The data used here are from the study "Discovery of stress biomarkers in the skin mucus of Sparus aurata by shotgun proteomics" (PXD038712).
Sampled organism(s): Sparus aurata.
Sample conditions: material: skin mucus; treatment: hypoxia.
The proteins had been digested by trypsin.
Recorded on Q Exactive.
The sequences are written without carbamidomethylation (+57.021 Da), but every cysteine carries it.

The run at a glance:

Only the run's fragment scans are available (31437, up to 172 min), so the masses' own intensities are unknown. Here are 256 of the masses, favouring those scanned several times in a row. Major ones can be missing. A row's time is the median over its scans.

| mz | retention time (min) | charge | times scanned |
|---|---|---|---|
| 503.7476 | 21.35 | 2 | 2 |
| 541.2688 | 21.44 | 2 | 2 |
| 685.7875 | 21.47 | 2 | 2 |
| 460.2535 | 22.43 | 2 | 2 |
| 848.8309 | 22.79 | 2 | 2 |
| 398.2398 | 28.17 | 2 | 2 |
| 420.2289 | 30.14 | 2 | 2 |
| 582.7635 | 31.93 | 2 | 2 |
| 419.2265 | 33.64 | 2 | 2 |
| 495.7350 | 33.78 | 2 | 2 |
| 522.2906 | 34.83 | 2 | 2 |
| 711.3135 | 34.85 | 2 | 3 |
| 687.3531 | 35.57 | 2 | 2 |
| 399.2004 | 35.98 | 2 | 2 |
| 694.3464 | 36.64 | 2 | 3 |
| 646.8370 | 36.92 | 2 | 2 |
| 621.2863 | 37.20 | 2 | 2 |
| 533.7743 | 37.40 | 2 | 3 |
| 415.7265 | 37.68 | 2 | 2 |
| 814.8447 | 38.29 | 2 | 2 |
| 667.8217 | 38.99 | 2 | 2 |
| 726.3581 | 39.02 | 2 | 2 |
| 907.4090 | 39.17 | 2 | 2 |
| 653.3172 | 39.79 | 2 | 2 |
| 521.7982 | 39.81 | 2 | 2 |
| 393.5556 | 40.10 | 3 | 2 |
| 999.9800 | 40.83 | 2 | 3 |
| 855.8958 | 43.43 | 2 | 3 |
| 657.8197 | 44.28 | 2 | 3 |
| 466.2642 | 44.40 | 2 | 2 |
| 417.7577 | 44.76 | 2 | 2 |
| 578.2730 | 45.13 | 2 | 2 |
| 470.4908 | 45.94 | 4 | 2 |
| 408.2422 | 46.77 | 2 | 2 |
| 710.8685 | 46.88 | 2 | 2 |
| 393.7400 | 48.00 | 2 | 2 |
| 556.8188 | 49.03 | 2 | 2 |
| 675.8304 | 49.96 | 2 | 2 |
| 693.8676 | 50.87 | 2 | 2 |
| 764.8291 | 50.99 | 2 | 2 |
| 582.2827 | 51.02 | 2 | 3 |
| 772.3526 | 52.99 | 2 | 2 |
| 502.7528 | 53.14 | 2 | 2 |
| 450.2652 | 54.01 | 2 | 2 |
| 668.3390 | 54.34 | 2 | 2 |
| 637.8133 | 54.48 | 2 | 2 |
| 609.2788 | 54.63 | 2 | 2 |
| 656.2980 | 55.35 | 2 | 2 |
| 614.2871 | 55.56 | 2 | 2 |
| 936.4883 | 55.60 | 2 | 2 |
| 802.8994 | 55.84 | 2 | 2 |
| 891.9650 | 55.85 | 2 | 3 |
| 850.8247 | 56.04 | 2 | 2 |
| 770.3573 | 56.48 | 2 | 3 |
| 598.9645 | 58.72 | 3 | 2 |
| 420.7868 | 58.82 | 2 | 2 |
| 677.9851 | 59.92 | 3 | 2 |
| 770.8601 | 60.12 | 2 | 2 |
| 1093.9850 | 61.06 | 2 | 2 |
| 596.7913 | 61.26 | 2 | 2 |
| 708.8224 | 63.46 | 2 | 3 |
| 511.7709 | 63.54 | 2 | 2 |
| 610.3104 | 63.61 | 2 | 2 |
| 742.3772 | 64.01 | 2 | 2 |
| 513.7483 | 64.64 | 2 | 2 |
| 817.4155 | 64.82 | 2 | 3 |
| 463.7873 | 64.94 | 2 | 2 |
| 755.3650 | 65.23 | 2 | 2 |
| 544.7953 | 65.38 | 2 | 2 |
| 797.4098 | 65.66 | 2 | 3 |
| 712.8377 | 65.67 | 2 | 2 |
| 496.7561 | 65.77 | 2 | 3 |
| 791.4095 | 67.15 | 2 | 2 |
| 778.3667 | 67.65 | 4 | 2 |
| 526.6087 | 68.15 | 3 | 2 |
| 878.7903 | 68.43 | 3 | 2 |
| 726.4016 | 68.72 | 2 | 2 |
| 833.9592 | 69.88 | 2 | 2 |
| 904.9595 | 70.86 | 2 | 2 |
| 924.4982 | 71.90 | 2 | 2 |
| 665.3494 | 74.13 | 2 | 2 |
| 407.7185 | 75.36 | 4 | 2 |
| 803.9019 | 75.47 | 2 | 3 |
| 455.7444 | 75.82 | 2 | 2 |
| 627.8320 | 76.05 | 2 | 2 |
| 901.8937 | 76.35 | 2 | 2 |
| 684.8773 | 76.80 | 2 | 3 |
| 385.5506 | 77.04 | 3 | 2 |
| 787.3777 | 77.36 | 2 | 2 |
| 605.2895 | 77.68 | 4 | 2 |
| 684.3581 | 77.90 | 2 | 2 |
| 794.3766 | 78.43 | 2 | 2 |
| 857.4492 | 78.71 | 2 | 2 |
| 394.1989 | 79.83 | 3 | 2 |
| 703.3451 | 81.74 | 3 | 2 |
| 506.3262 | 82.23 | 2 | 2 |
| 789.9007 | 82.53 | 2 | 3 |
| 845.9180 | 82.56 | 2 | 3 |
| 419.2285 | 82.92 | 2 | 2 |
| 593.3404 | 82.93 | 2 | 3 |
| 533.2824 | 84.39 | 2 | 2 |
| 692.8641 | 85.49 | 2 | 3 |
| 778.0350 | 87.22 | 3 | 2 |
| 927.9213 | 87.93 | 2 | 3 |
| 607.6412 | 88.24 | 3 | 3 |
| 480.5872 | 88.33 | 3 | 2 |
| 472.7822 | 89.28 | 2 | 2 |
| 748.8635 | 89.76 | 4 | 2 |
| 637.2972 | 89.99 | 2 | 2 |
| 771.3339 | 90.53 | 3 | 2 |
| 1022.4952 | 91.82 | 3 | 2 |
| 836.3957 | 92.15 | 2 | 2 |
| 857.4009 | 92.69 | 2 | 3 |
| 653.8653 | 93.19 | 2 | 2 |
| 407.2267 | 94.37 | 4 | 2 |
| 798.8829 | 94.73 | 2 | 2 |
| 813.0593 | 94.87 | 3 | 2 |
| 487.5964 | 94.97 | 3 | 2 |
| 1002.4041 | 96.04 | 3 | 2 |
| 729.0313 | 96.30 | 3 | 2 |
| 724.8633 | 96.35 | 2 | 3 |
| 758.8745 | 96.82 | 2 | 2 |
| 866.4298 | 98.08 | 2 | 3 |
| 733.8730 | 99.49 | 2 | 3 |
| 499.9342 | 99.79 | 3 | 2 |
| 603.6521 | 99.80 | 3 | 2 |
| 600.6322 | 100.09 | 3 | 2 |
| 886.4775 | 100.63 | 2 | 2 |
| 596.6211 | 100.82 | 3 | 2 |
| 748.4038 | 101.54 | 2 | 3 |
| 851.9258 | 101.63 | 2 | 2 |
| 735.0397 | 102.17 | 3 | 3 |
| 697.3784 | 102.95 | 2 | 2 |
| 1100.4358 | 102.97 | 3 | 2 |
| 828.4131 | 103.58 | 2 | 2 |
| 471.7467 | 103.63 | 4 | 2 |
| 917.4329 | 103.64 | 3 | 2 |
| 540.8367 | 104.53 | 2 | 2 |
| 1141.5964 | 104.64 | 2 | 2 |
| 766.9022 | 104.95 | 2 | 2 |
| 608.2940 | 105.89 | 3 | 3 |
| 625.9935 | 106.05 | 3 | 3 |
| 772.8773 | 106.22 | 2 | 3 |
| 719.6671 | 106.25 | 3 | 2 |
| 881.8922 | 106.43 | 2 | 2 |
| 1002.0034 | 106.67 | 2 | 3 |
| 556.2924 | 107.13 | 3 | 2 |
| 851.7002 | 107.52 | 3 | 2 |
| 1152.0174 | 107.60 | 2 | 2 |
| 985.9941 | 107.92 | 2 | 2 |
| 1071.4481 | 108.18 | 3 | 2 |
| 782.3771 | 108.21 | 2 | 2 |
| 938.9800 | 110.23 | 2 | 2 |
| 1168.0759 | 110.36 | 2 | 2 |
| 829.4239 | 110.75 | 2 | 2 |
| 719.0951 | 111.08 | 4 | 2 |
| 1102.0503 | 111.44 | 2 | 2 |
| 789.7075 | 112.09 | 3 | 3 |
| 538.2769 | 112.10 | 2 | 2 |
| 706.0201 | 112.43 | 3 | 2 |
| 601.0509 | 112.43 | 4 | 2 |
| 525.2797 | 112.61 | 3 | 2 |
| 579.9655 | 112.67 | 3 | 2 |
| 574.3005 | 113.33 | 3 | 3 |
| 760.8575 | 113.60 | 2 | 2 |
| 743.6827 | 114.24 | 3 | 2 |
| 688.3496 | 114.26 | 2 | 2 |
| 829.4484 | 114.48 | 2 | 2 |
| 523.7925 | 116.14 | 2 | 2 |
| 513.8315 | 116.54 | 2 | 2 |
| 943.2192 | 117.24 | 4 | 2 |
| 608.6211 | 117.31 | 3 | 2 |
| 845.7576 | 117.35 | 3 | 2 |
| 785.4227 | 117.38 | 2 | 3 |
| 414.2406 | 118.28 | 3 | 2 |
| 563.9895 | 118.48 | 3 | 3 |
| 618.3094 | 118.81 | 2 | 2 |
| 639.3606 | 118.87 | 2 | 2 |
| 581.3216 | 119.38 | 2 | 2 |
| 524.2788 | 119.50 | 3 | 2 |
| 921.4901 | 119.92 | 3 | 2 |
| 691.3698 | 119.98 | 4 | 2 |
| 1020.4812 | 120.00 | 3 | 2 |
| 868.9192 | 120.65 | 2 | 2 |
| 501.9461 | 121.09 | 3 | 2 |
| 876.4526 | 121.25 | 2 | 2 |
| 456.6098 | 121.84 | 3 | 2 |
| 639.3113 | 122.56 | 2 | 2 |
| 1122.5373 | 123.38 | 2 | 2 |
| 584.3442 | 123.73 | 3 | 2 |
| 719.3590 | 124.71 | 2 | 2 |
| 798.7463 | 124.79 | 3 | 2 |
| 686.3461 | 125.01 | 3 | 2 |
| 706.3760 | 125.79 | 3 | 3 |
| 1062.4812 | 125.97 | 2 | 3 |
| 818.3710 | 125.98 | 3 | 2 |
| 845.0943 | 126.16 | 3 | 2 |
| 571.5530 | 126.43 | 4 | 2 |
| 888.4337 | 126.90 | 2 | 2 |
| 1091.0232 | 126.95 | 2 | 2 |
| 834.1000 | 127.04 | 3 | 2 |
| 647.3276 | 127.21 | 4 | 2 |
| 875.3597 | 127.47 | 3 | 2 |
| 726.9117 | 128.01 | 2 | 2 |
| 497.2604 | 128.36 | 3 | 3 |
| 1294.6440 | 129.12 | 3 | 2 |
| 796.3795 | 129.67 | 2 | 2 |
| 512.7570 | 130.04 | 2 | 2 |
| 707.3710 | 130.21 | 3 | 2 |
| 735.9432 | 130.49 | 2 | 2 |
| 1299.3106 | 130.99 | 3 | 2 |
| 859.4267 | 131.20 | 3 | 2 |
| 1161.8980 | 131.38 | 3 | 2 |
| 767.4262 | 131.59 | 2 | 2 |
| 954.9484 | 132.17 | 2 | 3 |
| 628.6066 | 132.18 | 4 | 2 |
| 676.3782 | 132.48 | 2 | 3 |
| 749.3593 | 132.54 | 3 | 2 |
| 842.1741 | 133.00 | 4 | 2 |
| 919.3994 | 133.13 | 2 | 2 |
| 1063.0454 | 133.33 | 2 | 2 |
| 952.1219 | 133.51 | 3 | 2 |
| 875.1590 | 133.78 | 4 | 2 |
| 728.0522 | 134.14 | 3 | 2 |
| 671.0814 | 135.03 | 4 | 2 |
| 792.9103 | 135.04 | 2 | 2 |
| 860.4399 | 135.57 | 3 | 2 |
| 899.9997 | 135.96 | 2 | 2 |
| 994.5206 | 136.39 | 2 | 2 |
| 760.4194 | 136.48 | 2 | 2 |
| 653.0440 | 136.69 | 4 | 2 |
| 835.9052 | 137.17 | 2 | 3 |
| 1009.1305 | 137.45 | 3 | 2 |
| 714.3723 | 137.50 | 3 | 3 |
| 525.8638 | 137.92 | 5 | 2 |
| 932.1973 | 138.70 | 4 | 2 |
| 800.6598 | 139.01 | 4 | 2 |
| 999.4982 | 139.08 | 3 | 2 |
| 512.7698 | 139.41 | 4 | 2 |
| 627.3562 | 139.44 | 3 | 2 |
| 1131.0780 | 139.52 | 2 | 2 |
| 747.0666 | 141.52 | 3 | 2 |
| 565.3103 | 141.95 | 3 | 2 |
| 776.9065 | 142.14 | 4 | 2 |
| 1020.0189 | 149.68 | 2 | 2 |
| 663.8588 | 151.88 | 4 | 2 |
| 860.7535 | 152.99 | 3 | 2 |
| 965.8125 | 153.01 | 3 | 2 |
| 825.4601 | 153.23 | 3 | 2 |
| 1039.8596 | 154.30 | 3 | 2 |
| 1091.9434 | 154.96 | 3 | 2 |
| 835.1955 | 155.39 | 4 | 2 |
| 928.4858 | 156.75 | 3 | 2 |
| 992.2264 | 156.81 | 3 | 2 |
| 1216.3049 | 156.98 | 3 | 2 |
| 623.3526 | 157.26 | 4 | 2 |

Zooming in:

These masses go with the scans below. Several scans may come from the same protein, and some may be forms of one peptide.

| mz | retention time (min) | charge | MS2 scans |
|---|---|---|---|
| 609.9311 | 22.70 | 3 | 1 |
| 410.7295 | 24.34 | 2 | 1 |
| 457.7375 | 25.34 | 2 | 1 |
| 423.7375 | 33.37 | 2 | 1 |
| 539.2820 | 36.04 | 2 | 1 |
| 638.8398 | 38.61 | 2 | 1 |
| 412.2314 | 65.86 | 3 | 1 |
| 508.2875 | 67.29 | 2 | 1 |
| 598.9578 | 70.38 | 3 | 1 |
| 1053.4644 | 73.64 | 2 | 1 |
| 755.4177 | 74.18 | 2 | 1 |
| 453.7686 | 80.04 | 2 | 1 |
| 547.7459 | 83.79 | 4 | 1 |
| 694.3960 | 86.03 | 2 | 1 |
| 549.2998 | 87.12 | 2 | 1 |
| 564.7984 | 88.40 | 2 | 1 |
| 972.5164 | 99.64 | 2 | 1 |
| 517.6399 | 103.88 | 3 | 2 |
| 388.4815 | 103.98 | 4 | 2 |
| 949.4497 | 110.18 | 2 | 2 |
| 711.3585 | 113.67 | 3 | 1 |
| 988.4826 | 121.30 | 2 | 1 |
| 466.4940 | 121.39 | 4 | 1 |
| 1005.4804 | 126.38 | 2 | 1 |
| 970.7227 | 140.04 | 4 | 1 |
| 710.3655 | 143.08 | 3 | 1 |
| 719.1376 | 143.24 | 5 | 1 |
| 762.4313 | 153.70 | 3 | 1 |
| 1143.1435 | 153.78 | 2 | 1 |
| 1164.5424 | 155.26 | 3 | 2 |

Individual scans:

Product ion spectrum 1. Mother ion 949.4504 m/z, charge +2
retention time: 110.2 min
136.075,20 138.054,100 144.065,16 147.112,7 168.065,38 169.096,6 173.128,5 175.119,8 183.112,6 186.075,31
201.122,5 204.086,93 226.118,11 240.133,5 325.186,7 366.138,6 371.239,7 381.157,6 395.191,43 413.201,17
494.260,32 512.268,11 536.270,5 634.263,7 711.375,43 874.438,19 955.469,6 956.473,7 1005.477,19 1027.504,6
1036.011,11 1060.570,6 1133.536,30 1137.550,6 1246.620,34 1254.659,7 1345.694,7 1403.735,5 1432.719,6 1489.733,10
Interpretation: MGGYGSVIQMYPGGEPVR
Confidence: firm, 99%
Protein: tRNA (adenine(58)-N(1))-methyltransferase non-catalytic subunit TRM6 (TRMT6, A0A671U5F9)
Peak identities: 175.119 -> y1+ | 371.239 -> y3+ | 711.375 -> y7+ | 874.438 -> y8+ | 1005.477 -> y9+ | 1133.536 -> y10+ | 1246.620 -> y11+ | 1345.694 -> y12+ | 1432.719 -> y13+ | 1489.733 -> y14+ | 634.263 -> b7-H2O+ | 136.075 -> imm Y

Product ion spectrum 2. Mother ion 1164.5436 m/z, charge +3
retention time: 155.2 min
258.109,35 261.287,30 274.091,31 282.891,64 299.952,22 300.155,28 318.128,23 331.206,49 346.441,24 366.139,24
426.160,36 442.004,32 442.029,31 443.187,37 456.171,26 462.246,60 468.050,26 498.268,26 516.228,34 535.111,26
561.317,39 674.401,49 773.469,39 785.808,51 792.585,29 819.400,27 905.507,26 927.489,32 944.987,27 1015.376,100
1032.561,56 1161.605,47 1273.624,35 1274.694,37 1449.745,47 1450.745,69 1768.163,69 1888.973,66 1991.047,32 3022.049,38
Interpretation: (pyro)-QAGADCTEQAVECVTPTTDTVLEQMVLVMGVR
Confidence: good, 90%
Protein: Clustered mitochondria protein homolog (si:ch211-166a6.5, A0A671VX12)
Peak identities: 331.206 -> y3+ | 462.246 -> y4+ | 561.317 -> y5+ | 674.401 -> y6+ | 773.469 -> y7+ | 1032.561 -> y9+ | 1161.605 -> y10+ | 1274.694 -> y11+ | 1888.973 -> y17+ | 944.987 -> y17++ | 426.160 -> b5+ | 1015.376 -> b10+ | 300.155 -> int AVE | 318.128 -> int TTD | 516.228 -> int PTTDT

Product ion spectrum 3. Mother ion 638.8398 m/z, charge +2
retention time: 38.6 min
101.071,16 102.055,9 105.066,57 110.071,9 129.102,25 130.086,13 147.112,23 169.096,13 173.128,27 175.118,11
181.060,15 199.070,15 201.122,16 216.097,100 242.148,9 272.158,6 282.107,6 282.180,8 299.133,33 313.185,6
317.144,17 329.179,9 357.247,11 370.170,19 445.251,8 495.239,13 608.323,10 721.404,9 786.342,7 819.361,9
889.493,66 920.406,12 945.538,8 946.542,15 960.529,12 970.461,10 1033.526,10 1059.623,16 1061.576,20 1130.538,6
Interpretation: SQTAPAILSSSSK
Confidence: firm, 99%
Protein: Wings apart-like protein homolog (WAPL, A0A671YS96)
Peak identities: 147.112 -> y1+ | 495.239 -> y5+ | 608.323 -> y6+ | 721.404 -> y7+ | 889.493 -> y9+ | 445.251 -> y9++ | 960.529 -> y10+ | 1061.576 -> y11+ | 216.097 -> b2+ | 317.144 -> b3+ | 129.102 -> y1-H2O+ | 130.086 -> y1-NH3+ | 199.070 -> b2-NH3+ | 299.133 -> b3-H2O+ | 370.170 -> b4-H2O+ | 169.096 -> int AP | 173.128 -> int LS-CO | 201.122 -> int LS | 282.180 -> int PAI | 101.071 -> imm Q

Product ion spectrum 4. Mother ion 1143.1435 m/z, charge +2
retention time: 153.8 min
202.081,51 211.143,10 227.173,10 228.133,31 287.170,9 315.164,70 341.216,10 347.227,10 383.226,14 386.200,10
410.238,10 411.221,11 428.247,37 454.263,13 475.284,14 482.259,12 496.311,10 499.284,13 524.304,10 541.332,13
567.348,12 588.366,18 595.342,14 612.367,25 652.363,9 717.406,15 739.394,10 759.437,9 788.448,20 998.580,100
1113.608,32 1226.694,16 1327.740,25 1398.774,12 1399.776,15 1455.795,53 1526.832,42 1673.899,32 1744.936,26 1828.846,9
Interpretation: SNLLLAFAGATLDPLAELQSIK
Confidence: firm, 99%
Protein: Clustered mitochondria protein homolog (si:ch211-166a6.5, A0A671VX12)
Peak identities: 347.227 -> y3+ | 475.284 -> y4+ | 588.366 -> y5+ | 717.406 -> y6+ | 788.448 -> y7+ | 998.580 -> y9+ | 1113.608 -> y10+ | 1226.694 -> y11+ | 1327.740 -> y12+ | 1398.774 -> y13+ | 1455.795 -> y14+ | 1526.832 -> y15+ | 1673.899 -> y16+ | 1744.936 -> y17+ | 202.081 -> b2+ | 315.164 -> b3+ | 428.247 -> b4+ | 541.332 -> b5+ | 612.367 -> b6+ | 759.437 -> b7+ | 410.238 -> b4-H2O+ | 411.221 -> b4-NH3+ | 524.304 -> b5-NH3+ | 595.342 -> b6-NH3+ | 287.170 -> a3+ | 211.143 -> int PL | 227.173 -> int LL | 228.133 -> int NL | 341.216 -> int NLL | 652.363 -> int PLAELQ | 1399.776 -> y13+ iso1

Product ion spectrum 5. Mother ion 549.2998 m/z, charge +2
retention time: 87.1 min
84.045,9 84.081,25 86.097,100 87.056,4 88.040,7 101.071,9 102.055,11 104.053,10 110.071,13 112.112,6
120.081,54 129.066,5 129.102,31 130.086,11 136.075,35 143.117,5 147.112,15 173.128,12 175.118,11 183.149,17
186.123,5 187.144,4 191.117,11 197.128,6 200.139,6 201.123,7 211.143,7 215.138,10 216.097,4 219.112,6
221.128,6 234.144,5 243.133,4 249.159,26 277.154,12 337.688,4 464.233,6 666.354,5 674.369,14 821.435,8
Interpretation: IYFPITTDK
Confidence: firm, 99%
Protein: THUMP domain containing 3 (THUMPD3, A0A671U1V2)
Peak identities: 147.112 -> y1+ | 464.233 -> y4+ | 674.369 -> y6+ | 337.688 -> y6++ | 821.435 -> y7+ | 277.154 -> b2+ | 129.102 -> y1-H2O+ | 130.086 -> y1-NH3+ | 249.159 -> a2+ | 183.149 -> int PI-CO | 187.144 -> int IT-CO | 197.128 -> int IT-H2O | 211.143 -> int PI | 215.138 -> int IT | 84.081 -> imm K-NH3 | 86.097 -> imm L/I | 88.040 -> imm D | 120.081 -> imm F | 136.075 -> imm Y

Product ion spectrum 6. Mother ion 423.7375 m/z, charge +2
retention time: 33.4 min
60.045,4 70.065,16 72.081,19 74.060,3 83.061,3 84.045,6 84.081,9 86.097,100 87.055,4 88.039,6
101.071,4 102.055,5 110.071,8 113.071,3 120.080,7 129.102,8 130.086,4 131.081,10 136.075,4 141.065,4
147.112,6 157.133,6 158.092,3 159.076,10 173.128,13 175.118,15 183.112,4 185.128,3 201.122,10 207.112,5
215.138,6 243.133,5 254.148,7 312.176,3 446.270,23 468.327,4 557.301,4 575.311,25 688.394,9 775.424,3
Interpretation: ASLEGTLR
Confidence: firm, 99%
Protein: Keratin 18a, tandem duplicate 1 (LOC115585319, A0A671U6B7) (or a close relative)
Peak identities: 175.118 -> y1+ | 446.270 -> y4+ | 575.311 -> y5+ | 688.394 -> y6+ | 775.424 -> y7+ | 159.076 -> b2+ | 158.092 -> y1-NH3+ | 557.301 -> y5-H2O+ | 141.065 -> b2-H2O+ | 254.148 -> b3-H2O+ | 131.081 -> a2+ | 173.128 -> int SL-CO | 183.112 -> int SL-H2O | 201.122 -> int SL | 215.138 -> int TL | 243.133 -> int LE | 60.045 -> imm S | 74.060 -> imm T | 84.045 -> imm E-H2O | 86.097 -> imm L/I | 102.055 -> imm E

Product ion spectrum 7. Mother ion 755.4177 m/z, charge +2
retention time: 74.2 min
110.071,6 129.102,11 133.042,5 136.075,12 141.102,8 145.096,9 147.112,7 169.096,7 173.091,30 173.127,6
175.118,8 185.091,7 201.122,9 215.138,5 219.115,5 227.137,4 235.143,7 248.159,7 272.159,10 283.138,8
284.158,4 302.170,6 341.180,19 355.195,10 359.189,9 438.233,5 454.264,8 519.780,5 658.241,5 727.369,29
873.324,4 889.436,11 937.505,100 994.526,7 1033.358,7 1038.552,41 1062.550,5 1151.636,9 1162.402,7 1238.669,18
Interpretation: TAVSITPLPSPSPSR
Confidence: firm, 99%
Protein: BAR/IMD domain-containing adapter protein 2-like 1 (BAIAP2L1, A0A671XGS5)
Peak identities: 175.118 -> y1+ | 727.369 -> y7+ | 937.505 -> y9+ | 1038.552 -> y10+ | 519.780 -> y10++ | 1238.669 -> y12+ | 173.091 -> b2+ | 272.159 -> b3+ | 359.189 -> b4+ | 341.180 -> b4-H2O+ | 454.264 -> b5-H2O+ | 145.096 -> a2+ | 173.127 -> int SI-CO | 185.091 -> int PS | 201.122 -> int SI | 215.138 -> int IT | 284.158 -> int SIT-H2O | 302.170 -> int SIT

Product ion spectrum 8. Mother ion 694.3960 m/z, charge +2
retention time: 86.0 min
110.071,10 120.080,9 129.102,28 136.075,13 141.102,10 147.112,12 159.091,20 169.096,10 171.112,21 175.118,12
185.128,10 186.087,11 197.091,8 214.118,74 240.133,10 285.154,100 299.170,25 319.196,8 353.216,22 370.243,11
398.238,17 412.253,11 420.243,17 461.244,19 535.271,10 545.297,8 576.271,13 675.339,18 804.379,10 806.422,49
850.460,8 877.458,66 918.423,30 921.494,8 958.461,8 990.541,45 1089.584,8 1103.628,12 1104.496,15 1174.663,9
Interpretation: VNALLAGTLDTTAK
Confidence: firm, 99%
Protein: tRNA (adenine(58)-N(1))-methyltransferase non-catalytic subunit TRM6 (TRMT6, A0A671U5F9)
Peak identities: 147.112 -> y1+ | 319.196 -> y3+ | 420.243 -> y4+ | 535.271 -> y5+ | 806.422 -> y8+ | 877.458 -> y9+ | 990.541 -> y10+ | 1103.628 -> y11+ | 1174.663 -> y12+ | 214.118 -> b2+ | 285.154 -> b3+ | 398.238 -> b4+ | 129.102 -> y1-H2O+ | 197.091 -> b2-NH3+ | 370.243 -> a4+ | 185.128 -> int AL | 186.087 -> int NA | 299.170 -> int NAL | 412.253 -> int NALL

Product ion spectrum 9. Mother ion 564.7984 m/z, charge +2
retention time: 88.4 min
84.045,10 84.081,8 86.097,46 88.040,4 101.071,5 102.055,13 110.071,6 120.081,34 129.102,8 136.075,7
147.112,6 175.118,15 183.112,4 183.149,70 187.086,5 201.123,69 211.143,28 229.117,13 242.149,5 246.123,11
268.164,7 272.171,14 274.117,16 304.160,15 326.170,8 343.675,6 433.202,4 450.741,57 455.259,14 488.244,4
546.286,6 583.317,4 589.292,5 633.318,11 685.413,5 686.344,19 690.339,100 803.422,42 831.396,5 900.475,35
Interpretation: DLPLGSLEER
Confidence: firm, 99%
Protein: Clustered mitochondria protein homolog (si:ch211-166a6.5, A0A671VX12)
Peak identities: 175.118 -> y1+ | 304.160 -> y2+ | 433.202 -> y3+ | 546.286 -> y4+ | 633.318 -> y5+ | 690.339 -> y6+ | 803.422 -> y7+ | 900.475 -> y8+ | 450.741 -> y8++ | 229.117 -> b2+ | 326.170 -> b3+ | 88.040 -> a1+ | 201.123 -> a2+ | 183.149 -> int LP-CO | 211.143 -> int LP | 268.164 -> int PLG | 84.045 -> imm E-H2O | 86.097 -> imm L/I | 102.055 -> imm E

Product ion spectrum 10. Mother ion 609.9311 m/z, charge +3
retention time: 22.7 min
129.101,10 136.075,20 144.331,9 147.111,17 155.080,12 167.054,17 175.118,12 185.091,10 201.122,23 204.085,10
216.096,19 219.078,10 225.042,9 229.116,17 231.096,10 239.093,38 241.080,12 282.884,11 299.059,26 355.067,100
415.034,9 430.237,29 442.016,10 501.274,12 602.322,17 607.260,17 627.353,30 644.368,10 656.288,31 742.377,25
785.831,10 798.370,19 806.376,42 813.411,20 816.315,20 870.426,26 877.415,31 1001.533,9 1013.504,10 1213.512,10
Interpretation: VEEEQPSNVCPHCSR
Confidence: good, 90%
Protein: PR/SET domain 2 (PRDM2, A0A671W6G3)
Peak identities: 175.118 -> y1+ | 656.288 -> y5+ | 816.315 -> y6+ | 1213.512 -> y10+ | 607.260 -> y10++ | 229.116 -> b2+ | 201.122 -> a2+
Probable co-eluting peptide: GASQAGM(ox)TAPGTR [z=2] - 216.096 -> b3+ | 430.237 -> y4+ | 501.274 -> y5+ | 602.322 -> y6+ | 806.376 -> y8+ | 877.415 -> y9+

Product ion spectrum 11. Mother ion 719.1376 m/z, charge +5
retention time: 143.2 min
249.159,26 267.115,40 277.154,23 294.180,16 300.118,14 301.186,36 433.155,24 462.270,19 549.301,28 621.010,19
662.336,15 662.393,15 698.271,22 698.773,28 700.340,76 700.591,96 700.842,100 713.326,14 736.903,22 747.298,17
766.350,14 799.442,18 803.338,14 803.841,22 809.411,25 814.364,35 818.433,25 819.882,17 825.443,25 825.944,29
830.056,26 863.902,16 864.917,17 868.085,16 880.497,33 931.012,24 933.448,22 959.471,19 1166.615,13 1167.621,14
Interpretation: STEDVFDPRPAQSSSVCHSFADVLCHISPAFK
Confidence: good, 90%
Protein: Clustered mitochondria protein homolog (si:ch211-166a6.5, A0A671VX12)
Peak identities: 294.180 -> y2+ | 462.270 -> y4+ | 549.301 -> y5+ | 799.442 -> y7+ | 959.471 -> y8+ | 864.917 -> y15++ | 933.448 -> y25+++ | 433.155 -> b4+ | 277.154 -> y2-NH3+ | 300.118 -> b3-H2O+

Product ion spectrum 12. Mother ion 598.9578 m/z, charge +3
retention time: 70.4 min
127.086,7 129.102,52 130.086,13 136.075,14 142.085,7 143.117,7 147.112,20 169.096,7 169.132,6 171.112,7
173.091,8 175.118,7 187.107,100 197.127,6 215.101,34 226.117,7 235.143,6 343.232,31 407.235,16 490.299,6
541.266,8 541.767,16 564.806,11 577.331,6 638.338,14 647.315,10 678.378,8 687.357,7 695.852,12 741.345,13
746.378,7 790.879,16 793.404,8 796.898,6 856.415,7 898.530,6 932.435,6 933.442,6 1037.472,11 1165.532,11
Interpretation: DVVGMKQDEDTSFPVK
Confidence: firm, 99%
Protein: Clustered mitochondria protein homolog (si:ch211-166a6.5, A0A671VX12)
Peak identities: 147.112 -> y1+ | 343.232 -> y3+ | 490.299 -> y4+ | 577.331 -> y5+ | 678.378 -> y6+ | 793.404 -> y7+ | 1037.472 -> y9+ | 1165.532 -> y10+ | 647.315 -> y11++ | 741.345 -> y13++ | 790.879 -> y14++ | 215.101 -> b2+ | 129.102 -> y1-H2O+ | 130.086 -> y1-NH3+ | 187.107 -> a2+ | 169.132 -> int PV-CO | 197.127 -> int PV

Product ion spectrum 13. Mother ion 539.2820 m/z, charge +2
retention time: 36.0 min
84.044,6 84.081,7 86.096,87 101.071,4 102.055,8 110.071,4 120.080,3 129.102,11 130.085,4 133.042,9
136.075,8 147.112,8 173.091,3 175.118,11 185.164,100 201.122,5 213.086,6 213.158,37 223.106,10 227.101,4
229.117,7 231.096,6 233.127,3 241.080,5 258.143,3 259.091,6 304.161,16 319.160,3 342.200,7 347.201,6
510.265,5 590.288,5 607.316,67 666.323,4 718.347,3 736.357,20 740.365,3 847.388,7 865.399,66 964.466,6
Interpretation: LVEEPYTAR
Confidence: firm, 99%
Protein: Clustered mitochondria protein homolog (si:ch211-166a6.5, A0A671VX12)
Peak identities: 175.118 -> y1+ | 347.201 -> y3+ | 510.265 -> y4+ | 607.316 -> y5+ | 304.161 -> y5++ | 736.357 -> y6+ | 865.399 -> y7+ | 964.466 -> y8+ | 213.158 -> b2+ | 342.200 -> b3+ | 590.288 -> y5-NH3+ | 718.347 -> y6-H2O+ | 847.388 -> y7-H2O+ | 185.164 -> a2+ | 173.091 -> int TA | 201.122 -> int VE-CO | 227.101 -> int EP | 229.117 -> int VE | 231.096 -> int EE-CO | 241.080 -> int EE-H2O | 259.091 -> int EE | 84.044 -> imm E-H2O | 86.096 -> imm L/I | 102.055 -> imm E | 136.075 -> imm Y

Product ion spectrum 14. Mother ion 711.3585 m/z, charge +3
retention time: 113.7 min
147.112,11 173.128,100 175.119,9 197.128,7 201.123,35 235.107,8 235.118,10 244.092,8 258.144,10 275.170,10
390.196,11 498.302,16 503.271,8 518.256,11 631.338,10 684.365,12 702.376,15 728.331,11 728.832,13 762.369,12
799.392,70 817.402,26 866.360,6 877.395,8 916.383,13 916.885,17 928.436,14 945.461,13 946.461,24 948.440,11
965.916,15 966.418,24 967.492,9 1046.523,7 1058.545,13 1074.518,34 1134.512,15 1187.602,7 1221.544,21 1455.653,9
Interpretation: RLLDGEDFQLQDALQDQK
Confidence: firm, 99%
Protein: Keratin 18a, tandem duplicate 1 (LOC115585319, A0A671U6B7) (or a close relative)
Peak identities: 147.112 -> y1+ | 275.170 -> y2+ | 390.196 -> y3+ | 518.256 -> y4+ | 631.338 -> y5+ | 702.376 -> y6+ | 817.402 -> y7+ | 945.461 -> y8+ | 1058.545 -> y9+ | 498.302 -> b4+ | 684.365 -> b6+ | 799.392 -> b7+ | 946.461 -> b8+ | 1074.518 -> b9+ | 1187.602 -> b10+ | 258.144 -> y2-NH3+ | 1046.523 -> a9+ | 244.092 -> int QD
Probable co-eluting peptide: SIVTDCPHSWADCVAWAR [z=3] - 175.119 -> y1+ | 201.123 -> b2+ | 503.271 -> y4+ | 762.369 -> y6+ | 877.395 -> y7+ | 1134.512 -> y9+ | 1221.544 -> y10+ | 1455.653 -> y12+

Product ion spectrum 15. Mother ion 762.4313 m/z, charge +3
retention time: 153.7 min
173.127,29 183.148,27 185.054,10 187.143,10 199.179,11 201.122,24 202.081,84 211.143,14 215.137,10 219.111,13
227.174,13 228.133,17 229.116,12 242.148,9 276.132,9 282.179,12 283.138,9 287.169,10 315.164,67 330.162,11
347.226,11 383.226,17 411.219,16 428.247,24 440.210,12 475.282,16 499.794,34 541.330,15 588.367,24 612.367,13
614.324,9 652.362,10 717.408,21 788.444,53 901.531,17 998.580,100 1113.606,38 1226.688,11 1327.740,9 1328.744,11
Same neutral mass as scan 4, at another charge and at about the same time. Shared peaks include that scan's y4+, y5+, y6+, y7+, y9+, y10+, y11+ and y12+.
Interpretation: SNLLLAFAGATLDPLAELQSIK
Confidence: firm, 99%
Protein: Clustered mitochondria protein homolog (si:ch211-166a6.5, A0A671VX12)
Peak identities: 347.226 -> y3+ | 475.282 -> y4+ | 588.367 -> y5+ | 717.408 -> y6+ | 788.444 -> y7+ | 901.531 -> y8+ | 998.580 -> y9+ | 499.794 -> y9++ | 1113.606 -> y10+ | 1226.688 -> y11+ | 1327.740 -> y12+ | 202.081 -> b2+ | 315.164 -> b3+ | 428.247 -> b4+ | 541.330 -> b5+ | 612.367 -> b6+ | 185.054 -> b2-NH3+ | 411.219 -> b4-NH3+ | 287.169 -> a3+ | 173.127 -> int SI-CO | 183.148 -> int PL-CO | 187.143 -> int TL-CO | 199.179 -> int LL-CO | 201.122 -> int SI | 211.143 -> int PL | 215.137 -> int TL | 219.111 -> int AF | 227.174 -> int LL | 228.133 -> int NL | 229.116 -> int LD | 242.148 -> int LQ | 276.132 -> int FAG | 282.179 -> int PLA | 330.162 -> int TLD | 652.362 -> int PLAELQ | 1328.744 -> y12+ iso1

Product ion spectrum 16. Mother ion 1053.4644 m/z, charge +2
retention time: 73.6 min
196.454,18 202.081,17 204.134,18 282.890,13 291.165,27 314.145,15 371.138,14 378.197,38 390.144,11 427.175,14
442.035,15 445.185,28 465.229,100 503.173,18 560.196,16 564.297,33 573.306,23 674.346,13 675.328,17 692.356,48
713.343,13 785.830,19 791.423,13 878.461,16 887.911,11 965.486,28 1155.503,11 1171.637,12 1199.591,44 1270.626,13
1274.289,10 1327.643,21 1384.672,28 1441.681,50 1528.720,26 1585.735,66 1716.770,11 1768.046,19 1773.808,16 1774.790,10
Interpretation: GGSMGMGSGGGAFSSSVQVSSSGK
Confidence: firm, 99%
Protein: Keratin 18a, tandem duplicate 1 (LOC115585319, A0A671U6B7) (or a close relative)
Peak identities: 204.134 -> y2+ | 291.165 -> y3+ | 378.197 -> y4+ | 465.229 -> y5+ | 564.297 -> y6+ | 692.356 -> y7+ | 791.423 -> y8+ | 878.461 -> y9+ | 965.486 -> y10+ | 1199.591 -> y12+ | 1270.626 -> y13+ | 1327.643 -> y14+ | 1384.672 -> y15+ | 1441.681 -> y16+ | 1528.720 -> y17+ | 1585.735 -> y18+ | 1716.770 -> y19+ | 1773.808 -> y20+ | 202.081 -> b3+ | 390.144 -> b5+ | 674.346 -> y7-H2O+ | 675.328 -> y7-NH3+ | 503.173 -> b6-H2O+ | 560.196 -> b7-H2O+

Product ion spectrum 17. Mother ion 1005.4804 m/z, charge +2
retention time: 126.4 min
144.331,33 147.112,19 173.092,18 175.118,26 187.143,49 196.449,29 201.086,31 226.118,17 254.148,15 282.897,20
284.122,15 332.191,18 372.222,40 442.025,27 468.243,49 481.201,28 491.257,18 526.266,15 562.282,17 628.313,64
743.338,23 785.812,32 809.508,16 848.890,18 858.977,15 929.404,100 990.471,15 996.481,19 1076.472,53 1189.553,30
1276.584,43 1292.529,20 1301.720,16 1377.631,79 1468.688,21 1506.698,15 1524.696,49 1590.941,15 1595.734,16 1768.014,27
Interpretation: EALTAFTSLFGEDHSQTR
Confidence: firm, 99%
Protein: Clustered mitochondria protein homolog (si:ch211-166a6.5, A0A671VX12)
Peak identities: 175.118 -> y1+ | 491.257 -> y4+ | 628.313 -> y5+ | 743.338 -> y6+ | 929.404 -> y8+ | 1076.472 -> y9+ | 1189.553 -> y10+ | 1276.584 -> y11+ | 1377.631 -> y12+ | 1524.696 -> y13+ | 1595.734 -> y14+ | 848.890 -> y15++ | 201.086 -> b2+ | 1506.698 -> y13-H2O+ | 468.243 -> b5-H2O+ | 173.092 -> a2+

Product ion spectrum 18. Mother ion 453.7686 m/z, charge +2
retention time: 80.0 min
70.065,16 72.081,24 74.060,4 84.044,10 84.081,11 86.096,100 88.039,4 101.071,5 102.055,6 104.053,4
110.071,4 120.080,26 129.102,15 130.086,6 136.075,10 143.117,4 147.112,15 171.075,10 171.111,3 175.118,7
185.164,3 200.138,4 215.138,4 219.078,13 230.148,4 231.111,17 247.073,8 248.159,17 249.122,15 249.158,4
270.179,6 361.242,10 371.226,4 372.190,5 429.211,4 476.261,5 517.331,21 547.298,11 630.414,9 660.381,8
Interpretation: EFLGVITK
Confidence: firm, 99%
Protein: Clustered mitochondria protein homolog (si:ch211-166a6.5, A0A671VX12)
Peak identities: 147.112 -> y1+ | 248.159 -> y2+ | 361.242 -> y3+ | 517.331 -> y5+ | 630.414 -> y6+ | 129.102 -> y1-H2O+ | 130.086 -> y1-NH3+ | 230.148 -> y2-H2O+ | 372.190 -> b3-H2O+ | 429.211 -> b4-H2O+ | 102.055 -> a1+ | 249.122 -> a2+ | 143.117 -> int LG-CO | 171.111 -> int LG | 215.138 -> int IT | 270.179 -> int LGV | 371.226 -> int GVIT | 72.081 -> imm V | 74.060 -> imm T | 84.044 -> imm E-H2O | 84.081 -> imm K-NH3 | 86.096 -> imm L/I | 120.080 -> imm F

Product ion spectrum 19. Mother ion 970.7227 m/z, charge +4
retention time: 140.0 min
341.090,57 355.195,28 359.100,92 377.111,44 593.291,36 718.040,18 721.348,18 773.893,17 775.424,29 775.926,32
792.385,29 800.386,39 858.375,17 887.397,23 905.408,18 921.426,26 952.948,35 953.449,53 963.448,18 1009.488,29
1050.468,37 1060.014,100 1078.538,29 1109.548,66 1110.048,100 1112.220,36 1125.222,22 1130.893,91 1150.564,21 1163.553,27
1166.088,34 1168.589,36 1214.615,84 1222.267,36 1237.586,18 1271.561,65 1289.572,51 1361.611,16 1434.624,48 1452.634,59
Interpretation: ESCLGTTRPATDYPLVTLNEDRNILEEAQGYEPK
Confidence: firm, 99%
Protein: Coatomer subunit beta' (COPB2, A0A671Z3D3)
Peak identities: 593.291 -> y5+ | 721.348 -> y6+ | 792.385 -> y7+ | 921.426 -> y8+ | 1050.468 -> y9+ | 1163.553 -> y10+ | 773.893 -> y13++ | 952.948 -> y16++ | 1009.488 -> y17++ | 1060.014 -> y18++ | 1109.548 -> y19++ | 1166.088 -> y20++ | 1214.615 -> y21++ | 1130.893 -> y30+++ | 1168.589 -> y31+++ | 377.111 -> b3+ | 905.408 -> b8+ | 1289.572 -> b12+ | 1452.634 -> b13+ | 355.195 -> y3-H2O+ | 359.100 -> b3-H2O+ | 887.397 -> b8-H2O+ | 1271.561 -> b12-H2O+ | 1434.624 -> b13-H2O+ | 953.449 -> y16++ iso1 | 1110.048 -> y19++ iso1

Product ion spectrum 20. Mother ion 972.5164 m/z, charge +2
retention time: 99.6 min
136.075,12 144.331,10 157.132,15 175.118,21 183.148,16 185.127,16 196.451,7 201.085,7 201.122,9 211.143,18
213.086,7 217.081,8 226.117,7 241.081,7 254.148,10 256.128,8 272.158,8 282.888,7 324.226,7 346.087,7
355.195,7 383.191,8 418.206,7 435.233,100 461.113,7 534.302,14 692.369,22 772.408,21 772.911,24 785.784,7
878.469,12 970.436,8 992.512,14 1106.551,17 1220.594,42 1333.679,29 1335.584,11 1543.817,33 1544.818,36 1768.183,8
Interpretation: ALSEPLLNNNSVSAVPYR
Confidence: firm, 99%
Protein: BAR/IMD domain-containing adapter protein 2-like 1 (BAIAP2L1, A0A671XGS5)
Peak identities: 175.118 -> y1+ | 435.233 -> y3+ | 534.302 -> y4+ | 692.369 -> y6+ | 878.469 -> y8+ | 992.512 -> y9+ | 1106.551 -> y10+ | 1220.594 -> y11+ | 1333.679 -> y12+ | 1543.817 -> y14+ | 772.408 -> y14++ | 185.127 -> b2+ | 272.158 -> b3+ | 418.206 -> y3-NH3+ | 254.148 -> b3-H2O+ | 383.191 -> b4-H2O+ | 157.132 -> a2+ | 183.148 -> int PL-CO | 201.122 -> int LS | 211.143 -> int PL | 217.081 -> int SE | 324.226 -> int PLL | 355.195 -> int SAVP | 136.075 -> imm Y | 772.911 -> y14++ iso1 | 1544.818 -> y14+ iso1

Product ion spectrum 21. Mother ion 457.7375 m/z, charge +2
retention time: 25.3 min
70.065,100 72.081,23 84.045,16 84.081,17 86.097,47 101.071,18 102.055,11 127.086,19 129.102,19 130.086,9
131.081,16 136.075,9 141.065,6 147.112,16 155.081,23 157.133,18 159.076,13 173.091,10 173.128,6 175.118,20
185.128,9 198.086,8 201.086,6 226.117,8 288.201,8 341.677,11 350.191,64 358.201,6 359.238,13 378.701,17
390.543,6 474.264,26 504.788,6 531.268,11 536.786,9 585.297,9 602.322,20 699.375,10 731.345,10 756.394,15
Interpretation: ASGPQDALR
Confidence: firm, 99%
Protein: Clustered mitochondria protein homolog (si:ch211-166a6.5, A0A671VX12)
Peak identities: 175.118 -> y1+ | 288.201 -> y2+ | 359.238 -> y3+ | 474.264 -> y4+ | 602.322 -> y5+ | 699.375 -> y6+ | 350.191 -> y6++ | 756.394 -> y7+ | 378.701 -> y7++ | 159.076 -> b2+ | 585.297 -> y5-NH3+ | 341.677 -> y6-NH3++ | 141.065 -> b2-H2O+ | 198.086 -> b3-H2O+ | 131.081 -> a2+ | 127.086 -> int GP-CO | 155.081 -> int GP | 157.133 -> int AL-CO | 185.128 -> int AL | 226.117 -> int PQ | 70.065 -> imm P | 84.045 -> imm Q-NH3 | 86.097 -> imm L/I | 101.071 -> imm Q

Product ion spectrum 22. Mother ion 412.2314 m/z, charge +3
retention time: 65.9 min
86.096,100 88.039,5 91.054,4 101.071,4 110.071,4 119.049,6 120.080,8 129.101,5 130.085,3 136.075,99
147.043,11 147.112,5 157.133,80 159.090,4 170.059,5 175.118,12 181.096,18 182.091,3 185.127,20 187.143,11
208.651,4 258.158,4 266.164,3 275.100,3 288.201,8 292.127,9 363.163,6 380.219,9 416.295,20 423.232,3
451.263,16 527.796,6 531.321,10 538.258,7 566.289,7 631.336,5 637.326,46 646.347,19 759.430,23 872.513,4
Interpretation: YQAILDDLRK
Confidence: firm, 99%
Protein: Keratin 18a, tandem duplicate 1 (LOC115585319, A0A671U6B7) (or a close relative)
Peak identities: 147.112 -> y1+ | 416.295 -> y3+ | 208.651 -> y3++ | 531.321 -> y4+ | 266.164 -> y4++ | 646.347 -> y5+ | 759.430 -> y6+ | 380.219 -> y6++ | 872.513 -> y7+ | 292.127 -> b2+ | 363.163 -> b3+ | 129.101 -> y1-H2O+ | 130.085 -> y1-NH3+ | 527.796 -> y9-NH3++ | 275.100 -> b2-NH3+ | 157.133 -> int AI-CO | 185.127 -> int AI | 86.096 -> imm L/I | 88.039 -> imm D | 101.071 -> imm Q | 136.075 -> imm Y

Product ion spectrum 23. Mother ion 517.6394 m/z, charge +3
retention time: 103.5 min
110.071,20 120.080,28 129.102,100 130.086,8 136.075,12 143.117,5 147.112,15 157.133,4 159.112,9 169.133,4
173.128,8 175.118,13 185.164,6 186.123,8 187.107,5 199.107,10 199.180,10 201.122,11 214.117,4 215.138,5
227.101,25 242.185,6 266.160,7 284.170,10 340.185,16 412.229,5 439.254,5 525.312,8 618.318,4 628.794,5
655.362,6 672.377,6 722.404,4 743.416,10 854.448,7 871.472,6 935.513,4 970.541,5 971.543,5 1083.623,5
Interpretation: LKPELVQAFIQHK
Confidence: firm, 99%
Protein: Clustered mitochondria protein homolog (si:ch211-166a6.5, A0A671VX12)
Peak identities: 147.112 -> y1+ | 284.170 -> y2+ | 412.229 -> y3+ | 525.312 -> y4+ | 672.377 -> y5+ | 743.416 -> y6+ | 871.472 -> y7+ | 970.541 -> y8+ | 1083.623 -> y9+ | 655.362 -> y11++ | 242.185 -> b2+ | 129.102 -> y1-H2O+ | 130.086 -> y1-NH3+ | 266.160 -> y2-H2O+ | 854.448 -> y7-NH3+ | 340.185 -> int PEL | 439.254 -> int PELV | 110.071 -> imm H | 120.080 -> imm F | 971.543 -> y8+ iso1

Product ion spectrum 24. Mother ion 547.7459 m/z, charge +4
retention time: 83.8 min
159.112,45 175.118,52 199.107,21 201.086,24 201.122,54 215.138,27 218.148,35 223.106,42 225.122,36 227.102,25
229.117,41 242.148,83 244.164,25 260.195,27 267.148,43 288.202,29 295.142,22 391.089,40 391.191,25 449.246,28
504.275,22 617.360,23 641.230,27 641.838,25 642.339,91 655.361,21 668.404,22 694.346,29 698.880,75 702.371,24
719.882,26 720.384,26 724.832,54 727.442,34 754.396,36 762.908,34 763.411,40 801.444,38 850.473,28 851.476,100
Interpretation: VCDDLHPEACYCHSLLAK
Confidence: tentative, 60%
Protein: Clustered mitochondria protein homolog (si:ch211-166a6.5, A0A671VX12), if the peptide is right
Peak identities: 218.148 -> y2+ | 668.404 -> y6+ | 724.832 -> y12++ | 201.122 -> y2-NH3+

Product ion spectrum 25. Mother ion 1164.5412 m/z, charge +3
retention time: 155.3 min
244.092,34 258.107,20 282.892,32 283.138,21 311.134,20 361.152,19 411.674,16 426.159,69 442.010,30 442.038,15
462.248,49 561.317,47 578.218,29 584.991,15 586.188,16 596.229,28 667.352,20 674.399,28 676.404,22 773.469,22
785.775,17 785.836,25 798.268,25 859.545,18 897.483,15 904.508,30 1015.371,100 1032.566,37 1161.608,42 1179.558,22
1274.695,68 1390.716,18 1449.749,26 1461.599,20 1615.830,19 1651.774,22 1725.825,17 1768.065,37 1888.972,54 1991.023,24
Same precursor as scan 2 and at about the same time. The peaks in common include scan 2's y4+, y5+, y6+, y7+, y9+, y10+, y11+ and y17+.
Interpretation: (pyro)-QAGADCTEQAVECVTPTTDTVLEQMVLVMGVR
Confidence: good, 90%
Protein: Clustered mitochondria protein homolog (si:ch211-166a6.5, A0A671VX12)
Peak identities: 462.248 -> y4+ | 561.317 -> y5+ | 674.399 -> y6+ | 773.469 -> y7+ | 904.508 -> y8+ | 1032.566 -> y9+ | 1161.608 -> y10+ | 1274.695 -> y11+ | 1888.972 -> y17+ | 311.134 -> b4+ | 426.159 -> b5+ | 586.188 -> b6+ | 1015.371 -> b10+ | 798.268 -> b8-H2O+ | 283.138 -> a4+ | 244.092 -> int GAD | 258.107 -> int EQ | 361.152 -> int CVT

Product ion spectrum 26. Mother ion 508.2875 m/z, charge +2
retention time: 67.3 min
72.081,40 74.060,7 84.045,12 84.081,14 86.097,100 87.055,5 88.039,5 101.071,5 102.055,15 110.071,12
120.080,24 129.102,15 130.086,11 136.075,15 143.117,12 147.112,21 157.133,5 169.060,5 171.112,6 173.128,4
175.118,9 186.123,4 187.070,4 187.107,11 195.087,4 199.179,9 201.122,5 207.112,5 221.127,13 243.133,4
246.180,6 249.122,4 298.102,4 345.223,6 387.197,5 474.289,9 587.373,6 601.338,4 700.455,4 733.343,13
Interpretation: EGELIEVVK
Confidence: firm, 99%
Protein: Nudix (nucleoside diphosphate linked moiety X)-type motif 14 (NUDT14, A0A671VU34)
Peak identities: 147.112 -> y1+ | 246.180 -> y2+ | 474.289 -> y4+ | 587.373 -> y5+ | 700.455 -> y6+ | 187.070 -> b2+ | 129.102 -> y1-H2O+ | 130.086 -> y1-NH3+ | 169.060 -> b2-H2O+ | 298.102 -> b3-H2O+ | 102.055 -> a1+ | 243.133 -> int EL | 72.081 -> imm V | 84.045 -> imm E-H2O | 84.081 -> imm K-NH3 | 86.097 -> imm L/I

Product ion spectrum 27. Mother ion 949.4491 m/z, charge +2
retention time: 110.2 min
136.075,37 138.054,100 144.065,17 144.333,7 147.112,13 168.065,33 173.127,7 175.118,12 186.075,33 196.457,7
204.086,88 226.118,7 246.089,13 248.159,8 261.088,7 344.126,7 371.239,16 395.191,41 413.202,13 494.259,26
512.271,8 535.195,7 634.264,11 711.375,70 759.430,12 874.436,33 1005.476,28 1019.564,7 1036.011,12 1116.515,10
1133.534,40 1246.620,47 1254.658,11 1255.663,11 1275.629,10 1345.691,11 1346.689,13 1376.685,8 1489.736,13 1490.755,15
Same precursor as scan 1 and at about the same time. The peaks in common include that scan's y3+, y7+, y8+, y9+, y10+, y11+, y12+ and y14+.
Interpretation: MGGYGSVIQMYPGGEPVR
Confidence: firm, 99%
Protein: tRNA (adenine(58)-N(1))-methyltransferase non-catalytic subunit TRM6 (TRMT6, A0A671U5F9)
Peak identities: 175.118 -> y1+ | 371.239 -> y3+ | 711.375 -> y7+ | 874.436 -> y8+ | 1005.476 -> y9+ | 1133.534 -> y10+ | 1246.620 -> y11+ | 1345.691 -> y12+ | 1489.736 -> y14+ | 246.089 -> b3+ | 1116.515 -> y10-NH3+ | 535.195 -> b6-H2O+ | 634.264 -> b7-H2O+ | 136.075 -> imm Y | 1346.689 -> y12+ iso1

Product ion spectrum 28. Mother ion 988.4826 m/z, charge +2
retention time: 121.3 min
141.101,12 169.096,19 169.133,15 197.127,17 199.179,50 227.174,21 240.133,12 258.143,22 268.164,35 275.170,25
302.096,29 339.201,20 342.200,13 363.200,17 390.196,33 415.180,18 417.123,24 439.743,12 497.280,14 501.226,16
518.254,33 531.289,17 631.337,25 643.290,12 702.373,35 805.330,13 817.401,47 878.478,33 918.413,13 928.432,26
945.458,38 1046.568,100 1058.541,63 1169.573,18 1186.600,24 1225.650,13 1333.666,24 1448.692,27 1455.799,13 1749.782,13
Compared with scan 14, this peptide measures about 156.10 Da lighter. Shared peaks include scan 14's y2+, y3+, y4+, y5+, y6+, y7+, y8+ and y9+. Shifted by that mass: that scan's b4+ to 342.200 (b3+ here), b7+ to 643.290 (b6+ here), b9+ to 918.413 (b8+ here).
Interpretation: LLDGEDFQLQDALQDQK
Confidence: firm, 99%
Protein: Keratin 18a, tandem duplicate 1 (LOC115585319, A0A671U6B7) (or a close relative)
Peak identities: 275.170 -> y2+ | 390.196 -> y3+ | 518.254 -> y4+ | 631.337 -> y5+ | 702.373 -> y6+ | 817.401 -> y7+ | 945.458 -> y8+ | 1058.541 -> y9+ | 1186.600 -> y10+ | 1333.666 -> y11+ | 1448.692 -> y12+ | 1749.782 -> y15+ | 227.174 -> b2+ | 342.200 -> b3+ | 643.290 -> b6+ | 918.413 -> b8+ | 258.143 -> y2-NH3+ | 501.226 -> y4-NH3+ | 928.432 -> y8-NH3+ | 1169.573 -> y10-NH3+ | 199.179 -> a2+ | 302.096 -> int DGE | 415.180 -> int LDGE | 417.123 -> int DGED

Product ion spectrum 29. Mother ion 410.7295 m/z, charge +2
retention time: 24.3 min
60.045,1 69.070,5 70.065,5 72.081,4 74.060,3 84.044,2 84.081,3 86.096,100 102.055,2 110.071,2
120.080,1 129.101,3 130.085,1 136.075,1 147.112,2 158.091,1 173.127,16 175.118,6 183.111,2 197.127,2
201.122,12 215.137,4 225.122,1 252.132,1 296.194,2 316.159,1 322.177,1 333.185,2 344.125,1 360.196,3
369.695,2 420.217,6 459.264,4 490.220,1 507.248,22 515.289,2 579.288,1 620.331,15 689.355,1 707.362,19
Interpretation: ISISSGTR
Confidence: firm, 99%
Protein: Keratin 18a, tandem duplicate 1 (LOC115585319, A0A671U6B7) (or a close relative)
Peak identities: 175.118 -> y1+ | 333.185 -> y3+ | 420.217 -> y4+ | 507.248 -> y5+ | 620.331 -> y6+ | 707.362 -> y7+ | 201.122 -> b2+ | 158.091 -> y1-NH3+ | 316.159 -> y3-NH3+ | 490.220 -> y5-NH3+ | 689.355 -> y7-H2O+ | 183.111 -> b2-H2O+ | 296.194 -> b3-H2O+ | 173.127 -> a2+ | 60.045 -> imm S | 74.060 -> imm T | 86.096 -> imm L/I

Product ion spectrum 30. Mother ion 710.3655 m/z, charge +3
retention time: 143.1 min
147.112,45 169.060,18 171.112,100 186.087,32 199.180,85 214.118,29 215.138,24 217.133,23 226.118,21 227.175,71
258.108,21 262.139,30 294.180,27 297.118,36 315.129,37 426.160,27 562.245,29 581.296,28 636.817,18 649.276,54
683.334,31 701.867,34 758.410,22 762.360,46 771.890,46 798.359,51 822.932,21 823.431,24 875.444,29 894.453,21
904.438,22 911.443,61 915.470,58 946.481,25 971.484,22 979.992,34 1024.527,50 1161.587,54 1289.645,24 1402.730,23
Interpretation: GLEGQEIIQHLIDNSSTFK
Confidence: firm, 99%
Protein: tRNA (adenine(58)-N(1))-methyltransferase non-catalytic subunit TRM6 (TRMT6, A0A671U5F9)
Peak identities: 147.112 -> y1+ | 294.180 -> y2+ | 683.334 -> y6+ | 798.359 -> y7+ | 911.443 -> y8+ | 1024.527 -> y9+ | 1161.587 -> y10+ | 581.296 -> y10++ | 1289.645 -> y11+ | 1402.730 -> y12+ | 701.867 -> y12++ | 758.410 -> y13++ | 822.932 -> y14++ | 915.470 -> y16++ | 979.992 -> y17++ | 171.112 -> b2+ | 636.817 -> y11-NH3++ | 971.484 -> y17-NH3++ | 771.890 -> b14-H2O++ | 186.087 -> int GQ | 199.180 -> int II-CO | 227.175 -> int II | 258.108 -> int QE | 297.118 -> int EGQ-H2O | 315.129 -> int EGQ | 823.431 -> y14++ iso1

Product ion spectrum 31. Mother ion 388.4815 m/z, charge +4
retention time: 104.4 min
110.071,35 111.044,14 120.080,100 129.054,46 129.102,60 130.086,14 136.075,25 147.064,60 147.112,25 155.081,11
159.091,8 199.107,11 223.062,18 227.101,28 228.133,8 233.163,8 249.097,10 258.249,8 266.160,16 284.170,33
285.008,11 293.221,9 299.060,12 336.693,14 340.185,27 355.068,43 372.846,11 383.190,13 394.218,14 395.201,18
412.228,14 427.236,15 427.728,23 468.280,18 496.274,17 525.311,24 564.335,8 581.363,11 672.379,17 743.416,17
Same neutral mass as scan 23, in a different charge state. Shared peaks include scan 23's y1+, y2+, y3+, y4+, y5+ and y6+.
Interpretation: LKPELVQAFIQHK
Confidence: firm, 99%
Protein: Clustered mitochondria protein homolog (si:ch211-166a6.5, A0A671VX12)
Peak identities: 147.112 -> y1+ | 284.170 -> y2+ | 412.228 -> y3+ | 525.311 -> y4+ | 672.379 -> y5+ | 336.693 -> y5++ | 743.416 -> y6+ | 468.280 -> b4+ | 581.363 -> b5+ | 129.102 -> y1-H2O+ | 130.086 -> y1-NH3+ | 266.160 -> y2-H2O+ | 394.218 -> y3-H2O+ | 395.201 -> y3-NH3+ | 427.728 -> y7-NH3++ | 564.335 -> b5-NH3+ | 199.107 -> int PE-CO | 227.101 -> int PE | 228.133 -> int VQ | 340.185 -> int PEL | 110.071 -> imm H | 120.080 -> imm F

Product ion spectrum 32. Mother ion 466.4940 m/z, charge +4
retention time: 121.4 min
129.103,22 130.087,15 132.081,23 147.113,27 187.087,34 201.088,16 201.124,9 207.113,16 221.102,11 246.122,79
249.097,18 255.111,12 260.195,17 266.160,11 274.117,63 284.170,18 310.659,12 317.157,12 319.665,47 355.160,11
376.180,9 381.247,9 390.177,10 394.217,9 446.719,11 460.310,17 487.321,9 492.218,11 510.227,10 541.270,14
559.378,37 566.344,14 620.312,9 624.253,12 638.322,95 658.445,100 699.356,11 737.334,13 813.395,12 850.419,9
Interpretation: NPFFHGIIAEVPEQHK
Confidence: good, 90%
Protein: Spermidine/spermine N1-acetyltransferase family member 2 (SAT2, A0A671VM17)
Peak identities: 147.113 -> y1+ | 284.170 -> y2+ | 541.270 -> y4+ | 638.322 -> y5+ | 319.665 -> y5++ | 813.395 -> b7+ | 129.103 -> y1-H2O+ | 130.087 -> y1-NH3+ | 266.160 -> y2-H2O+ | 394.217 -> y3-H2O+ | 620.312 -> y5-H2O+ | 310.659 -> y5-H2O++ | 355.160 -> int PEQ | 492.218 -> int PEQH | 699.356 -> int PFFHGI

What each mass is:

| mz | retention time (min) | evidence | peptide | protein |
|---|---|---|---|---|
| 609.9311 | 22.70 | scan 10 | VEEEQPSNVCPHCSR | PRDM2 |
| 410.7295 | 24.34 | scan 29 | ISISSGTR | Keratin 18a, tandem duplicate 1 (A0A671U6B7) (or a close relative) |
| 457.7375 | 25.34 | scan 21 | ASGPQDALR | si:ch211-166a6.5 |
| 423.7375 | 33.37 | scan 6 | ASLEGTLR | Keratin 18a, tandem duplicate 1 (A0A671U6B7) (or a close relative) |
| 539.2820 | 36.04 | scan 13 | LVEEPYTAR | si:ch211-166a6.5 |
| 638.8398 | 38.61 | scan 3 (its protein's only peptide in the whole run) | SQTAPAILSSSSK | WAPL (rests on one peptide) |
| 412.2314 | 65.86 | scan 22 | YQAILDDLRK | Keratin 18a, tandem duplicate 1 (A0A671U6B7) (or a close relative) |
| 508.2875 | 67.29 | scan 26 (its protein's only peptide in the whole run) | EGELIEVVK | NUDT14 (rests on one peptide) |
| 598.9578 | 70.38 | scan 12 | DVVGMKQDEDTSFPVK | si:ch211-166a6.5 |
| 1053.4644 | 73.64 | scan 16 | GGSMGMGSGGGAFSSSVQVSSSGK | Keratin 18a, tandem duplicate 1 (A0A671U6B7) (or a close relative) |
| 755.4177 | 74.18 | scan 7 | TAVSITPLPSPSPSR | BAIAP2L1 |
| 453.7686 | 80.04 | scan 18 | EFLGVITK | si:ch211-166a6.5 |
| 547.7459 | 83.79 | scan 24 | VCDDLHPEACYCHSLLAK (uncertain) | si:ch211-166a6.5, if the peptide is right |
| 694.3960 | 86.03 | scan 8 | VNALLAGTLDTTAK | TRMT6 |
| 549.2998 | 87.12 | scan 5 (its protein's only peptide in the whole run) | IYFPITTDK | THUMPD3 (rests on one peptide) |
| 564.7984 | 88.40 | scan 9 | DLPLGSLEER | si:ch211-166a6.5 |
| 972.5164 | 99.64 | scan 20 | ALSEPLLNNNSVSAVPYR | BAIAP2L1 |
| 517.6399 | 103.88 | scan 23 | LKPELVQAFIQHK | si:ch211-166a6.5 |
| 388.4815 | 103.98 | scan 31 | LKPELVQAFIQHK | si:ch211-166a6.5 |
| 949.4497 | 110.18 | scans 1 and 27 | MGGYGSVIQMYPGGEPVR | TRMT6 |
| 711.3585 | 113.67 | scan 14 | RLLDGEDFQLQDALQDQK | Keratin 18a, tandem duplicate 1 (A0A671U6B7) (or a close relative) |
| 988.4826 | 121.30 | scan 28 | LLDGEDFQLQDALQDQK | Keratin 18a, tandem duplicate 1 (A0A671U6B7) (or a close relative) |
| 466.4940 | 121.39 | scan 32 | NPFFHGIIAEVPEQHK | SAT2 |
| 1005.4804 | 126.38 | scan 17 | EALTAFTSLFGEDHSQTR | si:ch211-166a6.5 |
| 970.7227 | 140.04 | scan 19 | ESCLGTTRPATDYPLVTLNEDRNILEEAQGYEPK | COPB2 |
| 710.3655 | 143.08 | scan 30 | GLEGQEIIQHLIDNSSTFK | TRMT6 |
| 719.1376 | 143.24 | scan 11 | STEDVFDPRPAQSSSVCHSFADVLCHISPAFK | si:ch211-166a6.5 |
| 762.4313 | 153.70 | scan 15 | SNLLLAFAGATLDPLAELQSIK | si:ch211-166a6.5 |
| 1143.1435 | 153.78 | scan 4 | SNLLLAFAGATLDPLAELQSIK | si:ch211-166a6.5 |
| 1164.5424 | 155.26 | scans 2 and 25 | (pyro)-QAGADCTEQAVECVTPTTDTVLEQMVLVMGVR | si:ch211-166a6.5 |

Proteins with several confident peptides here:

- Scans 1, 8, 27 and 30: 3 peptides of tRNA (adenine(58)-N(1))-methyltransferase non-catalytic subunit TRM6 (TRMT6, A0A671U5F9). These scans cover residues 111-129, 214-231 and 255-268 of its 470 residues.
- Scans 2, 4, 9, 11, 12, 13, 15, 17, 18, 21, 23, 25 and 31: 10 peptides of Clustered mitochondria protein homolog (si:ch211-166a6.5, A0A671VX12). These scans cover residues 26-41, 77-98, 108-116, 131-139, 261-292, 358-367, 626-638, 1136-1153, 1157-1164 and 1175-1206 of its 1405 residues. Scan 24 may belong here too.
- Scans 6, 14, 16, 22, 28 and 29: 6 peptides of Keratin 18a, tandem duplicate 1 (LOC115585319, A0A671U6B7). These scans cover residues 42-73, 130-139, 319-326 and 383-400 of its 427 residues.
- Scans 7 and 20: 2 peptides of BAR/IMD domain-containing adapter protein 2-like 1 (BAIAP2L1, A0A671XGS5). These scans cover residues 247-261 and 384-401 of its 510 residues.